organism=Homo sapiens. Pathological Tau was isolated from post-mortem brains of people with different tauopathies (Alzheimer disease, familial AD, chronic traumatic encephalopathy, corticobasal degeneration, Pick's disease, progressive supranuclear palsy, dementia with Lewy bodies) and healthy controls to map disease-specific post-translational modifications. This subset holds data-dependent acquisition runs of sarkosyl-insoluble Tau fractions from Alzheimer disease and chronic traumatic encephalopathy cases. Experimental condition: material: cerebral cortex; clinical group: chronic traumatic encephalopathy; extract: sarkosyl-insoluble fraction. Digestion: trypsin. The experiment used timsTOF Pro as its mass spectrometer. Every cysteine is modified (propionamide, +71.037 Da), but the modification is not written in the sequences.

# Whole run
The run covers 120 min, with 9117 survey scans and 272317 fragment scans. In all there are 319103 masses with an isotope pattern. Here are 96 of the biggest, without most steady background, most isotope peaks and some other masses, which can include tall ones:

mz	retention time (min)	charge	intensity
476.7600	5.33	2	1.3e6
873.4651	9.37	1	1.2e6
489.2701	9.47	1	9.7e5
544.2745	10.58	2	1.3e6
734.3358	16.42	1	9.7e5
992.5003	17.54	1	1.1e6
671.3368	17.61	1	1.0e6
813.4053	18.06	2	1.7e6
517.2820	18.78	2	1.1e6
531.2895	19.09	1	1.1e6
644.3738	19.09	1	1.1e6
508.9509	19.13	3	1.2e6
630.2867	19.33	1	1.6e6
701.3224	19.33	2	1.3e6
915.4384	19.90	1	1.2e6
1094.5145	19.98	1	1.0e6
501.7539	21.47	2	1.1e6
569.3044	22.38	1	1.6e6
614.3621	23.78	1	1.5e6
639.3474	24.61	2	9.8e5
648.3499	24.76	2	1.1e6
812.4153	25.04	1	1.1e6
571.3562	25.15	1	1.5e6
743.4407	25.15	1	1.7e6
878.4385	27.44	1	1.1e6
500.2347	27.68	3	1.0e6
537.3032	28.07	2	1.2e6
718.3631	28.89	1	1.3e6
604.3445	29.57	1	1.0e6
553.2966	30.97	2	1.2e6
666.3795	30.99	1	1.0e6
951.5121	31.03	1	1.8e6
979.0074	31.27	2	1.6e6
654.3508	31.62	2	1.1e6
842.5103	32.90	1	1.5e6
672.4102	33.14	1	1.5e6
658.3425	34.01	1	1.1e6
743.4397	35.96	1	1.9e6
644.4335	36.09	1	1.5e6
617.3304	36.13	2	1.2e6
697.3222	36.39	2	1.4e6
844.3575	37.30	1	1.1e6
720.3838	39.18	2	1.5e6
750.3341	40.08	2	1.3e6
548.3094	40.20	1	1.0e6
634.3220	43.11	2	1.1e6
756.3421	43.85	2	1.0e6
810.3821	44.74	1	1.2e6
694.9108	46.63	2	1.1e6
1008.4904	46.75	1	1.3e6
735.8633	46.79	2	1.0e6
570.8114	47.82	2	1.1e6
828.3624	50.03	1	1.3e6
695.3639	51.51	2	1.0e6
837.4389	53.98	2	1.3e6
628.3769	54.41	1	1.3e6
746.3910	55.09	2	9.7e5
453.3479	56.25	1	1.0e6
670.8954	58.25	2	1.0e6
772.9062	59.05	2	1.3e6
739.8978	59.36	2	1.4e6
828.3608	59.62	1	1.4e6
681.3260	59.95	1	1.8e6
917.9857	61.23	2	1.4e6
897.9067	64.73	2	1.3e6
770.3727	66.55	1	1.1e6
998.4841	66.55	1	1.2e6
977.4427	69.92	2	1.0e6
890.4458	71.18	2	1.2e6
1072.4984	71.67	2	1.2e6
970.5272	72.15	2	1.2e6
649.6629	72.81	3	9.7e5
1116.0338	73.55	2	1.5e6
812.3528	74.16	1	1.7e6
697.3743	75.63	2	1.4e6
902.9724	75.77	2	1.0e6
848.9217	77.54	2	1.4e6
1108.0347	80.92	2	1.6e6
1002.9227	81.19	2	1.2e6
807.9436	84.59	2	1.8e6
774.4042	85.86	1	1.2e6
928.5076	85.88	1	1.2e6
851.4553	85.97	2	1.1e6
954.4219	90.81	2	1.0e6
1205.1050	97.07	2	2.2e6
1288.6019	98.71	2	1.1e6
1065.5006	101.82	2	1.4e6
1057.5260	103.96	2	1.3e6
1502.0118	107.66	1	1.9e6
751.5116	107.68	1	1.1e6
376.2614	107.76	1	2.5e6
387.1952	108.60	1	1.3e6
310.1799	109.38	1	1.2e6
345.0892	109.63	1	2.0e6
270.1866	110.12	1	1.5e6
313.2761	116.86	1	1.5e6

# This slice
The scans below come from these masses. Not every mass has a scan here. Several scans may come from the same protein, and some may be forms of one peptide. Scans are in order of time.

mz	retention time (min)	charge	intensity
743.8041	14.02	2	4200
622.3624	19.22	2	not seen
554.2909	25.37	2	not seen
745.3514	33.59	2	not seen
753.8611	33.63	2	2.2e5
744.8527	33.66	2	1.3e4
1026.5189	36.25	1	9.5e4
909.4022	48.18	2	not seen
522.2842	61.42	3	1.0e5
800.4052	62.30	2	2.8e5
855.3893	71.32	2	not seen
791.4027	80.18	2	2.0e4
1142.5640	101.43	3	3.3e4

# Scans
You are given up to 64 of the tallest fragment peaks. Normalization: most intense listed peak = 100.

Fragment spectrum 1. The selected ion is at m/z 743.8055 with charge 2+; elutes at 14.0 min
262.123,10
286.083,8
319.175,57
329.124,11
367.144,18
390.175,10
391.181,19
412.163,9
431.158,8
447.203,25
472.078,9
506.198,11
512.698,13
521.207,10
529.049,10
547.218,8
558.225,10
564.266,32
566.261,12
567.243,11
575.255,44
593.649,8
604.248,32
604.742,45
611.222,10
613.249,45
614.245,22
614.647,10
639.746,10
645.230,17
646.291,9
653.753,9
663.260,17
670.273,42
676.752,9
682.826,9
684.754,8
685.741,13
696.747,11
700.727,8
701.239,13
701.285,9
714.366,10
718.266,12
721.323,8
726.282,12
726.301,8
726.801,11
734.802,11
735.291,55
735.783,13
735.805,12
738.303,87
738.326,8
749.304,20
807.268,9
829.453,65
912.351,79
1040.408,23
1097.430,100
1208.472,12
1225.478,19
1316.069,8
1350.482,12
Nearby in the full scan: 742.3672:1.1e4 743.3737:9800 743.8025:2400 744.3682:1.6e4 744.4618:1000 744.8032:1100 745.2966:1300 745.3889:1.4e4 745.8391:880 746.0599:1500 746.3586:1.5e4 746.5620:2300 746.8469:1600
Proposed sequence: FNQGQCCCAGSR
Estimated confidence: confident, 99%
From: Aldehyde dehydrogenase, mitochondrial (ALDH2, P05091)
Marked peaks:
* 262.123 = b2
* 319.175 = y3
* 390.175 = b3
* 447.203 = b4
* 558.225 = b5-NH3
* 564.266 = y5
* 575.255 = b5
* 604.248 = y10-H2O²⁺
* 604.742 = y10-NH3²⁺
* 613.249 = y10²⁺
* 670.273 = y11²⁺
* 734.802 = prec-H2O²⁺
* 735.291 = prec-NH3²⁺
* 738.303 = y6
* 749.304 = b6
* 912.351 = y7
* 1040.408 = y8
* 1097.430 = y9
* 1208.472 = y10-NH3
* 1225.478 = b10

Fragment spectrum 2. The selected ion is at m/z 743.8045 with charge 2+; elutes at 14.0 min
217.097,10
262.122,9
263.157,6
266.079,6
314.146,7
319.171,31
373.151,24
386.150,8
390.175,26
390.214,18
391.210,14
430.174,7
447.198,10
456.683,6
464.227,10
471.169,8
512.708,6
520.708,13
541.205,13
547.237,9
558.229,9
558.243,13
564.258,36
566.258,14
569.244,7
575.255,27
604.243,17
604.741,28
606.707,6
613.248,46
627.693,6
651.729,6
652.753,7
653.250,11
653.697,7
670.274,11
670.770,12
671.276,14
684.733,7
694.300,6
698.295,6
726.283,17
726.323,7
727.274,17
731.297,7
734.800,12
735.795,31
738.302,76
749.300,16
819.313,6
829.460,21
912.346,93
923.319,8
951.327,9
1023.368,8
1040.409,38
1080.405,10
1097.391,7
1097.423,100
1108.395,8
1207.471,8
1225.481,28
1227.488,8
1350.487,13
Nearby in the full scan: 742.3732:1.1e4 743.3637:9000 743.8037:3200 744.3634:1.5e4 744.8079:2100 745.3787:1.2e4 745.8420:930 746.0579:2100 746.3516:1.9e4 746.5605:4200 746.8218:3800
Same precursor as scan 1 and at about the same time. The peaks in common include scan 1's y3, y5, y6, y7, y8, y9, y10²⁺ and y11²⁺.
Proposed sequence: FNQGQCCCAGSR
Estimated confidence: confident, 99%
From: Aldehyde dehydrogenase, mitochondrial (ALDH2, P05091)
Marked peaks:
* 262.122 = b2
* 314.146 = int(QGQ)
* 319.171 = y3
* 373.151 = b3-NH3
* 390.175 = b3
* 390.214 = y4
* 430.174 = b4-NH3
* 447.198 = b4
* 456.683 = y7²⁺
* 520.708 = y8²⁺
* 547.237 = y5-NH3
* 558.229 = b5-NH3
* 564.258 = y5
* 575.255 = b5
* 604.243 = y10-H2O²⁺
* 604.741 = y10-NH3²⁺
* 613.248 = y10²⁺
* 670.274 = y11²⁺
* 670.770 = y11²⁺ M+1
* 671.276 = y11²⁺ M+2
* 731.297 = b6-H2O
* 734.800 = prec-H2O²⁺
* 738.302 = y6
* 749.300 = b6
* 912.346 = y7
* 1023.368 = y8-NH3
* 1040.409 = y8
* 1080.405 = y9-NH3
* 1097.391 = b8
* 1097.423 = y9
* 1207.471 = y10-H2O
* 1225.481 = y10

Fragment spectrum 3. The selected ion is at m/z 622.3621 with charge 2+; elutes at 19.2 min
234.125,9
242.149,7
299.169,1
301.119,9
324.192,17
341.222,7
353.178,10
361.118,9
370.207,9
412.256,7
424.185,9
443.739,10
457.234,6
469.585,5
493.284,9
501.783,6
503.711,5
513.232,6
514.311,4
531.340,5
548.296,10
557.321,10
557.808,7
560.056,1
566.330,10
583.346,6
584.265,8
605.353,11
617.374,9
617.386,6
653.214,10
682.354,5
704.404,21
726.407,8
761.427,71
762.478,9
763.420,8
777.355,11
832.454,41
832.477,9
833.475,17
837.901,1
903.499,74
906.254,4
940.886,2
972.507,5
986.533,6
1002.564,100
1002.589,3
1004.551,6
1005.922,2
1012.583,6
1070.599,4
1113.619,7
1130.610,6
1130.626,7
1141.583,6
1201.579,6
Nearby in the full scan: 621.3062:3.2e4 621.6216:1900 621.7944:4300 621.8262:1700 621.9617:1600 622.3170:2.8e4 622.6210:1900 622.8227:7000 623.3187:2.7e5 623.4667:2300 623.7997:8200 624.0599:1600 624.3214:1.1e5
Proposed sequence: IQVAAGSSNLKR
Estimated confidence: confident, 99%
From: Aldehyde dehydrogenase, mitochondrial (ALDH2, P05091)
Marked peaks:
* 242.149 = b2
* 299.169 = int(QVA)
* 324.192 = b3-NH3
* 341.222 = b3
* 370.207 = int(QVAA)
* 412.256 = b4
* 443.739 = y9-NH3²⁺
* 493.284 = y10-NH3²⁺
* 501.783 = y10²⁺
* 617.374 = y5
* 704.404 = y6
* 761.427 = y7
* 832.454 = y8
* 903.499 = y9
* 1002.564 = y10
* 1113.619 = y11-NH3
* 1130.626 = y11

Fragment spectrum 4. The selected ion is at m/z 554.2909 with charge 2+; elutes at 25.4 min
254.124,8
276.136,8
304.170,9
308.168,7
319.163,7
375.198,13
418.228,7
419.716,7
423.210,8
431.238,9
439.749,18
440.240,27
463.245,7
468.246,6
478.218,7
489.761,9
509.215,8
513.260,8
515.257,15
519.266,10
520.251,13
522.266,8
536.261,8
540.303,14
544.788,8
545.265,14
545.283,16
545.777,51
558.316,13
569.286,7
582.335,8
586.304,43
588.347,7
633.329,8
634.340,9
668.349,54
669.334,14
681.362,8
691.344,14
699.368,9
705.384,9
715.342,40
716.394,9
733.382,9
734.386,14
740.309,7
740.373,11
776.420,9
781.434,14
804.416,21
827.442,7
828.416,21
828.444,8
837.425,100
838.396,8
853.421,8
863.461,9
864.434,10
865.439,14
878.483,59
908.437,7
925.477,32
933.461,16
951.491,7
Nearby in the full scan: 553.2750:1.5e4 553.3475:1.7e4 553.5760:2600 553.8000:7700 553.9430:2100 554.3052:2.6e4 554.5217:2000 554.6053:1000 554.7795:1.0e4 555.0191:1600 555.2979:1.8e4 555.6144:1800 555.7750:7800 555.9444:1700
Proposed sequence: NRPAFFAER
Estimated confidence: confident, 99%
From: Annexin A7 (ANXA7, P20073)
Marked peaks:
* 254.124 = b2-NH3
* 375.198 = y3
* 522.266 = y4
* 545.283 = prec-H2O²⁺
* 545.777 = prec-NH3²⁺
* 558.316 = a5
* 569.286 = b5-NH3
* 586.304 = b5
* 669.334 = y5
* 705.384 = a6
* 733.382 = b6
* 740.373 = y6
* 776.420 = a7
* 804.416 = b7
* 837.425 = y7
* 933.461 = b8

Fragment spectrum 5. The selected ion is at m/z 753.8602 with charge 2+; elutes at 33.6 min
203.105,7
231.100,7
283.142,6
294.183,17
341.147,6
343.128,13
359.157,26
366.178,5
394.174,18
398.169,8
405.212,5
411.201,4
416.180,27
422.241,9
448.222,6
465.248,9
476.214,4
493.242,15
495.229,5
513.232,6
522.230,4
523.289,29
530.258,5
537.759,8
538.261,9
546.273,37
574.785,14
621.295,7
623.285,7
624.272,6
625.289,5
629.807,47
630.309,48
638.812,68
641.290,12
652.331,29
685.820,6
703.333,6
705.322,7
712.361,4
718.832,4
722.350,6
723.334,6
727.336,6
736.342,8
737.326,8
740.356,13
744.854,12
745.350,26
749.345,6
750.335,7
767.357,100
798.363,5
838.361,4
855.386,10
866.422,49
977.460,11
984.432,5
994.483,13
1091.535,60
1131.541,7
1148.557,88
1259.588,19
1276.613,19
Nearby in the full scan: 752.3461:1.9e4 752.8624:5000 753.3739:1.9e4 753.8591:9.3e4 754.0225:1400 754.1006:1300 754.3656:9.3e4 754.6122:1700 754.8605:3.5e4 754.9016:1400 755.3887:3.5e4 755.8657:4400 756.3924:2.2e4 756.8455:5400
Proposed sequence: TEQGPQVDETQFK
Estimated confidence: confident, 99%
From: Aldehyde dehydrogenase, mitochondrial (ALDH2, P05091)
Marked peaks:
* 203.105 = a2
* 231.100 = b2
* 283.142 = int(QGP)
* 294.183 = y2
* 341.147 = b3-H2O
* 359.157 = b3
* 398.169 = b4-H2O
* 405.212 = y3-NH3
* 411.201 = int(QGPQ)
* 416.180 = b4
* 422.241 = y3
* 513.232 = b5
* 523.289 = y4
* 537.759 = y9-NH3²⁺
* 538.261 = y9-NH3²⁺ M+1
* 546.273 = y9²⁺
* 574.785 = y10²⁺
* 623.285 = b6-H2O
* 624.272 = b6-NH3
* 629.807 = y11-H2O²⁺
* 630.309 = y11-NH3²⁺
* 638.812 = y11²⁺
* 641.290 = b6
* 652.331 = y5
* 703.333 = y12²⁺
* 712.361 = a7
* 722.350 = b7-H2O
* 723.334 = b7-NH3
* 740.356 = b7
* 744.854 = prec-H2O²⁺
* 745.350 = prec-NH3²⁺
* 749.345 = y6-H2O
* 750.335 = y6-NH3
* 767.357 = y6
* 838.361 = b8-NH3
* 855.386 = b8
* 866.422 = y7
* 977.460 = y8-NH3
* 984.432 = b9
* 994.483 = y8
* 1091.535 = y9
* 1131.541 = y10-NH3
* 1148.557 = y10
* 1259.588 = y11-NH3
* 1276.613 = y11

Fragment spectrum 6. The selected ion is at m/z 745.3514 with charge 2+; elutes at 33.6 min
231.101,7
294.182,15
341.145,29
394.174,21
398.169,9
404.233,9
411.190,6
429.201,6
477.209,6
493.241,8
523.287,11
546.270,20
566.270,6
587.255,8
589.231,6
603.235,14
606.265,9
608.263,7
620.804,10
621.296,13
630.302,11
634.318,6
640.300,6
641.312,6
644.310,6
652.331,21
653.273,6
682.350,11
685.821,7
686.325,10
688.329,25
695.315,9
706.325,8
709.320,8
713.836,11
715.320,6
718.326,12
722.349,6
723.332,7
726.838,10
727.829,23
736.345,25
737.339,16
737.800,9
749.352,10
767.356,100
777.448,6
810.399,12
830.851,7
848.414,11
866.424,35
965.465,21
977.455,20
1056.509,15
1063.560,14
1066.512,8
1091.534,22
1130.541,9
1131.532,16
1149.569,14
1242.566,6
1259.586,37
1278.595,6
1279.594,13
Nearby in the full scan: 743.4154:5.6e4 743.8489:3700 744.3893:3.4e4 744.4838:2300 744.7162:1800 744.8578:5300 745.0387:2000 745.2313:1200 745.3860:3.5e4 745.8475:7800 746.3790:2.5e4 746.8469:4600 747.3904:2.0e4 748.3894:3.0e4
Proposed sequence: no confident match

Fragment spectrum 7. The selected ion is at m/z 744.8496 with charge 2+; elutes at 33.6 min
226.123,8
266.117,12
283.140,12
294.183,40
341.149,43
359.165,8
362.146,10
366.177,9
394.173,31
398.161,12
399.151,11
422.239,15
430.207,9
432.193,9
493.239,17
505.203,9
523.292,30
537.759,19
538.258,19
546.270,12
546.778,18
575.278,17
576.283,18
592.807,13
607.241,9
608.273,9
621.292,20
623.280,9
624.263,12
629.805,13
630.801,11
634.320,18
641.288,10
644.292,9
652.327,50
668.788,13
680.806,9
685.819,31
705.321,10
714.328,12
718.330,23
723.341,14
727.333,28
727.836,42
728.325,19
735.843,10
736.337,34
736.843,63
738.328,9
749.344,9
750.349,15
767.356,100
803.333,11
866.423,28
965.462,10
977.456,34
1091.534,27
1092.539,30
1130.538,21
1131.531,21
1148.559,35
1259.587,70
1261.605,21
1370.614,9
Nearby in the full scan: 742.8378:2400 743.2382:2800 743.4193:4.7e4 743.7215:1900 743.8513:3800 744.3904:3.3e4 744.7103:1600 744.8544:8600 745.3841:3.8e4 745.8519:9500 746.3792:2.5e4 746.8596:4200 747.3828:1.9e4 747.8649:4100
Relative to scan 5, the neutral mass is about 18.02 Da lighter. Shared peaks include that scan's y3, y4, y5, y6, y7, y9, y9²⁺ and y10. Shifted by that mass: that scan's b4 to 398.161, b6 to 623.280.
Proposed sequence: T(-18.01)EQGPQVDETQFK
Estimated confidence: possible, 50%
Not ruled out: TE(-18.01)QGPQVDETQFK [unlikely, 35%]
The peaks do not settle the modification site.
From: Aldehyde dehydrogenase, mitochondrial (ALDH2, P05091)
Marked peaks for the first candidate:
* 283.140 = int(QGP)
* 294.183 = y2
* 341.149 = b3
* 398.161 = b4
* 422.239 = y3
* 523.292 = y4
* 537.759 = y9-NH3²⁺
* 538.258 = y9-NH3²⁺ M+1
* 546.270 = y9²⁺
* 623.280 = b6
* 629.805 = y11-H2O²⁺
* 634.320 = y5-H2O
* 652.327 = y5
* 705.321 = b7-NH3
* 735.843 = prec-H2O²⁺
* 736.337 = prec-NH3²⁺
* 749.344 = y6-H2O
* 767.356 = y6
* 866.423 = y7
* 977.456 = y8-NH3
* 1091.534 = y9
* 1092.539 = y9 M+1
* 1130.538 = y10-H2O
* 1131.531 = y10-NH3
* 1148.559 = y10
* 1259.587 = y11-NH3

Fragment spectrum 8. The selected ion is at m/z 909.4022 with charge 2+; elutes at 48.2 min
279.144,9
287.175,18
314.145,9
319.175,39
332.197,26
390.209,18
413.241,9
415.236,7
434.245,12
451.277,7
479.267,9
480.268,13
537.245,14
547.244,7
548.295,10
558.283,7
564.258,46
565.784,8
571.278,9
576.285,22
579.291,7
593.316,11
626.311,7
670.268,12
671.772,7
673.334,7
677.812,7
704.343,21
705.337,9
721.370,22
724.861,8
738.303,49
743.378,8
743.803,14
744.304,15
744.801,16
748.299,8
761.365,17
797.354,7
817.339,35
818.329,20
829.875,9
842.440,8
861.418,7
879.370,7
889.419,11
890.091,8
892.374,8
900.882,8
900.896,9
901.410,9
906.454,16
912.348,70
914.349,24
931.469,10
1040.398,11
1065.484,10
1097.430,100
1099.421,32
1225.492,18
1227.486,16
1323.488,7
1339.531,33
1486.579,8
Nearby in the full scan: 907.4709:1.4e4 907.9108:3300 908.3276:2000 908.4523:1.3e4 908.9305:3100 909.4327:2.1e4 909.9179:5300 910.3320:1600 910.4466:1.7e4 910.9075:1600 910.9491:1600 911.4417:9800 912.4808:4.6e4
Against scan 1, the neutral mass is about 331.19 Da heavier. Recurring here: scan 1's y3, y5, y6, y7, y8, y9 and y11²⁺. Moved by the same mass: scan 1's b2 to 593.316 (b5 here), b3 to 721.370 (b6 here), b5 to 906.454 (b8 here).
Proposed sequence: ALFFNQGQCCCAGSR
Estimated confidence: confident, 99%
From: Aldehyde dehydrogenase, mitochondrial (ALDH2, P05091)
Marked peaks:
* 314.145 = int(QGQ)
* 319.175 = y3
* 332.197 = b3
* 390.209 = y4
* 479.267 = b4
* 537.245 = int(FFNQ)
* 564.258 = y5
* 576.285 = b5-NH3
* 593.316 = b5
* 670.268 = y11²⁺
* 704.343 = b6-NH3
* 721.370 = b6
* 738.303 = y6
* 743.803 = y12²⁺
* 744.304 = y12²⁺ M+1
* 744.801 = y12²⁺ M+2
* 761.365 = b7-NH3
* 817.339 = y13²⁺
* 889.419 = b8-NH3
* 900.882 = prec-NH3²⁺
* 906.454 = b8
* 912.348 = y7
* 1040.398 = y8
* 1097.430 = y9
* 1225.492 = y10
* 1339.531 = y11

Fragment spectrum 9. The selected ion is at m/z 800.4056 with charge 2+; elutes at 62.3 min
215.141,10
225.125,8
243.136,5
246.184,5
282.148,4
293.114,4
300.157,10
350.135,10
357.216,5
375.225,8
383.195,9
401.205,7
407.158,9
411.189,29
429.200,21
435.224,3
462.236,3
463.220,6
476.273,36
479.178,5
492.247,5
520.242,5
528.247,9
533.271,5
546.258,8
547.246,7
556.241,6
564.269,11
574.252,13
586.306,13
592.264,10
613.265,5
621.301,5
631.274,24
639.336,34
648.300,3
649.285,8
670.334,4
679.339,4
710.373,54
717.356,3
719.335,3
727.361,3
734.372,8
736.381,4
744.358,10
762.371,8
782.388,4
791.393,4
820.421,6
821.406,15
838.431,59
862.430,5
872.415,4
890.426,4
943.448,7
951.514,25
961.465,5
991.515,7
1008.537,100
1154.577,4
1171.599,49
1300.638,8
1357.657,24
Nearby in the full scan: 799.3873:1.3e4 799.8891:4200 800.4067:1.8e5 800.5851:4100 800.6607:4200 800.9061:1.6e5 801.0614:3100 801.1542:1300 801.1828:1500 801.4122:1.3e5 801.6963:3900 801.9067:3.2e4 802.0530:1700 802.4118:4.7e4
Proposed sequence: ELGEYGLQAYTEVK
Estimated confidence: confident, 99%
From: Aldehyde dehydrogenase, mitochondrial (ALDH2, P05091)
Marked peaks:
* 215.141 = a2
* 225.125 = b2-H2O
* 243.136 = b2
* 246.184 = y2
* 282.148 = b3-H2O
* 293.114 = int(EY)
* 300.157 = b3
* 350.135 = int(GEY)
* 357.216 = y3-H2O
* 375.225 = y3
* 401.205 = a4
* 407.158 = int(GEYG)
* 411.189 = b4-H2O
* 429.200 = b4
* 462.236 = int(YGLQ)
* 463.220 = int(LGEY)
* 476.273 = y4
* 564.269 = a5
* 574.252 = b5-H2O
* 586.306 = y10²⁺
* 592.264 = b5
* 631.274 = b6-H2O
* 639.336 = y5
* 649.285 = b6
* 670.334 = y12-H2O²⁺
* 679.339 = y12²⁺
* 710.373 = y6
* 727.361 = y13-NH3²⁺
* 734.372 = a7
* 744.358 = b7-H2O
* 762.371 = b7
* 791.393 = prec-H2O²⁺
* 820.421 = y7-H2O
* 821.406 = y7-NH3
* 838.431 = y7
* 862.430 = a8
* 872.415 = b8-H2O
* 890.426 = b8
* 943.448 = b9-H2O
* 951.514 = y8
* 961.465 = b9
* 991.515 = y9-NH3
* 1008.537 = y9
* 1154.577 = y10-NH3
* 1171.599 = y10
* 1300.638 = y11
* 1357.657 = y12

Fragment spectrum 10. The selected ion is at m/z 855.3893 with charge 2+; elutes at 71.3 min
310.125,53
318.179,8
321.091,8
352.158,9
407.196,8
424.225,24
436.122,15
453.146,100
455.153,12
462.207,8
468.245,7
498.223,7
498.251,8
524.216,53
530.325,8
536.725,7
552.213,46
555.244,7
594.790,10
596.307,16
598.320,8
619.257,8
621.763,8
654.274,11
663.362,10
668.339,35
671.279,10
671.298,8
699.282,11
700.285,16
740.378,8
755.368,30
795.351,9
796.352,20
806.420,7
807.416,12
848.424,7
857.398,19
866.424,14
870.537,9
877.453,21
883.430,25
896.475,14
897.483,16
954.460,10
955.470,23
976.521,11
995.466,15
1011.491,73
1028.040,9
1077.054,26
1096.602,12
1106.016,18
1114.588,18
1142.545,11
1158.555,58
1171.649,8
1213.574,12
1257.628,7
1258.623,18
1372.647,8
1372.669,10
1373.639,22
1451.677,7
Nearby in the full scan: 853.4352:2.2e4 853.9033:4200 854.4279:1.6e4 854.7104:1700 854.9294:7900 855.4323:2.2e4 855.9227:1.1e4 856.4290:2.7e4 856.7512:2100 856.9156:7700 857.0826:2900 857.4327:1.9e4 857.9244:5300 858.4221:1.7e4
Proposed sequence: CYDVFGAQSPFGGYK
Estimated confidence: confident, 99%
From: Aldehyde dehydrogenase, mitochondrial (ALDH2, P05091)
Marked peaks:
* 310.125 = a2
* 407.196 = y4-NH3
* 424.225 = y4
* 453.146 = b3
* 524.216 = a4
* 552.213 = b4
* 668.339 = y6
* 699.282 = b5
* 755.368 = y7
* 883.430 = y8
* 954.460 = y9
* 1011.491 = y10
* 1158.555 = y11
* 1257.628 = y12
* 1372.647 = y13

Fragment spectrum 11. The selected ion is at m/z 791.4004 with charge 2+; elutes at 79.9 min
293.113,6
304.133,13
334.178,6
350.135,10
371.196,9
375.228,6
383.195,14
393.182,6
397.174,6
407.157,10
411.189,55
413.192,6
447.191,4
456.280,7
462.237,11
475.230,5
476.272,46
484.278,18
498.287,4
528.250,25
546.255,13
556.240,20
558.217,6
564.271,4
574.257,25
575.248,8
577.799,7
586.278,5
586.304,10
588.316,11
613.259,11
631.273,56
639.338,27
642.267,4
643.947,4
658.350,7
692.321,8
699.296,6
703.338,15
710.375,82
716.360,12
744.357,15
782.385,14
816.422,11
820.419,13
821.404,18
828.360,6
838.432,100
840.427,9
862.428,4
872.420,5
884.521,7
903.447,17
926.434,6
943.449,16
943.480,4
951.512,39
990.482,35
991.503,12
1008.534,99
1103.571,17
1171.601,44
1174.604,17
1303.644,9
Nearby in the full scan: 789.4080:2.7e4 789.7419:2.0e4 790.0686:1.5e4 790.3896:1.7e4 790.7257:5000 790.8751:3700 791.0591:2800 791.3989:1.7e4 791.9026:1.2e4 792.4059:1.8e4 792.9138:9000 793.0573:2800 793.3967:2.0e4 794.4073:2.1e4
Against scan 9, the neutral mass is about 18.01 Da lighter. The peaks in common include that scan's y4, y5, y6, y7, y8, y9, y10 and y10²⁺. Shifted by that mass: that scan's b4 to 411.189, b5 to 574.257, b6 to 631.273, b7 to 744.357, b8 to 872.420.
Proposed sequence: (-18.01)-ELGEYGLQAYTEVK
Estimated confidence: likely, 75%
From: Aldehyde dehydrogenase, mitochondrial (ALDH2, P05091), if the peptide is right
Marked peaks:
* 293.113 = int(EY)
* 334.178 = int(YGL)
* 350.135 = int(GEY)
* 375.228 = y3
* 383.195 = a4
* 393.182 = b4-H2O
* 407.157 = int(GEYG)
* 411.189 = b4
* 462.237 = int(YGLQ)
* 476.272 = y4
* 546.255 = a5
* 556.240 = b5-H2O
* 574.257 = b5
* 577.799 = y10-NH3²⁺
* 586.304 = y10²⁺
* 613.259 = b6-H2O
* 631.273 = b6
* 639.338 = y5
* 710.375 = y6
* 716.360 = a7
* 744.357 = b7
* 782.385 = prec-H2O²⁺
* 820.419 = y7-H2O
* 821.404 = y7-NH3
* 838.432 = y7
* 872.420 = b8
* 926.434 = b9-NH3
* 943.449 = b9
* 951.512 = y8
* 991.503 = y9-NH3
* 1008.534 = y9
* 1171.601 = y10

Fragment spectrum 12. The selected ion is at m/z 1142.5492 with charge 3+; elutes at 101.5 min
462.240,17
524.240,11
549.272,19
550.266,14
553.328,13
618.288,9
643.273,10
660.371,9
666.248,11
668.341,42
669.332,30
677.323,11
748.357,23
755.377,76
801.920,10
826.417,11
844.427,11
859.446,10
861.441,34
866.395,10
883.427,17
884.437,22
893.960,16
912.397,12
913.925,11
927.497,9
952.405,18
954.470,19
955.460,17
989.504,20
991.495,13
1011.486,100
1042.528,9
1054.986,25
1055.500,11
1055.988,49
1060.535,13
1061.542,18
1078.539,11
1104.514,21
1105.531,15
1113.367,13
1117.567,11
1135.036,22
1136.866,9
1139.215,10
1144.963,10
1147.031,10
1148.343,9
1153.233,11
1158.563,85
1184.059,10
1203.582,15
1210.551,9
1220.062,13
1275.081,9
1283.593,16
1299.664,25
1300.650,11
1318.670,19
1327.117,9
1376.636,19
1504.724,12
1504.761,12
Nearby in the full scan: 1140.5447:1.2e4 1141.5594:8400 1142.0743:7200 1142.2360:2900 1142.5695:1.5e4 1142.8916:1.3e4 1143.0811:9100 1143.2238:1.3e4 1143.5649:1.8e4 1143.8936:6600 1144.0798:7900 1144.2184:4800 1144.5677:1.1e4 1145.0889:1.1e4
Compared with scan 10, this peptide measures about 1715.86 Da heavier. Shared peaks include scan 10's y6, y7, y8, y9, y10 and y11.
Proposed sequence: ANYLSQALQAGTVWVNCYDVFGAQSPFGGYK
Estimated confidence: confident, 99%
From: Aldehyde dehydrogenase, mitochondrial (ALDH2, P05091)
Marked peaks:
* 462.240 = b4
* 549.272 = b5
* 668.341 = y6
* 677.323 = b6
* 748.357 = b7
* 755.377 = y7
* 844.427 = b8-NH3
* 861.441 = b8
* 866.395 = y8-NH3
* 883.427 = y8
* 912.397 = y16²⁺
* 954.470 = y9
* 989.504 = b9
* 1011.486 = y10
* 1042.528 = b10-H2O
* 1054.986 = y18²⁺
* 1060.535 = b10
* 1061.542 = b10 M+1
* 1104.514 = y19²⁺
* 1117.567 = b11
* 1136.866 = prec-NH3³⁺
* 1158.563 = y11
* 1210.551 = y22-NH3²⁺
* 1299.664 = b13-H2O
* 1300.650 = b13-NH3

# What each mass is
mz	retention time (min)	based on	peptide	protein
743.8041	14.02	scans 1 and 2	FNQGQCCCAGSR	ALDH2
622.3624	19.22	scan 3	IQVAAGSSNLKR	ALDH2
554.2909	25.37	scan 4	NRPAFFAER	ANXA7
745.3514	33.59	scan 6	unknown	-
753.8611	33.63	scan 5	TEQGPQVDETQFK	ALDH2
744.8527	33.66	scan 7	T(-18.01)EQGPQVDETQFK (site uncertain)	ALDH2
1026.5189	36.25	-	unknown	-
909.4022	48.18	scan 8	ALFFNQGQCCCAGSR	ALDH2
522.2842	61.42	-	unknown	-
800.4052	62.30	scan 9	ELGEYGLQAYTEVK	ALDH2
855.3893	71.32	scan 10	CYDVFGAQSPFGGYK	ALDH2
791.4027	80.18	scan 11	(-18.01)-ELGEYGLQAYTEVK (uncertain)	ALDH2, if the peptide is right
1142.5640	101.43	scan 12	ANYLSQALQAGTVWVNCYDVFGAQSPFGGYK	ALDH2

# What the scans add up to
- Scans 1, 2, 3, 5, 7, 8, 9, 10 and 12: 7 peptides of Aldehyde dehydrogenase, mitochondrial (ALDH2, P05091). These scans cover residues 270-281, 310-324, 356-368, 456-486 and 493-506 of its 517 residues. Scan 11 may belong here too.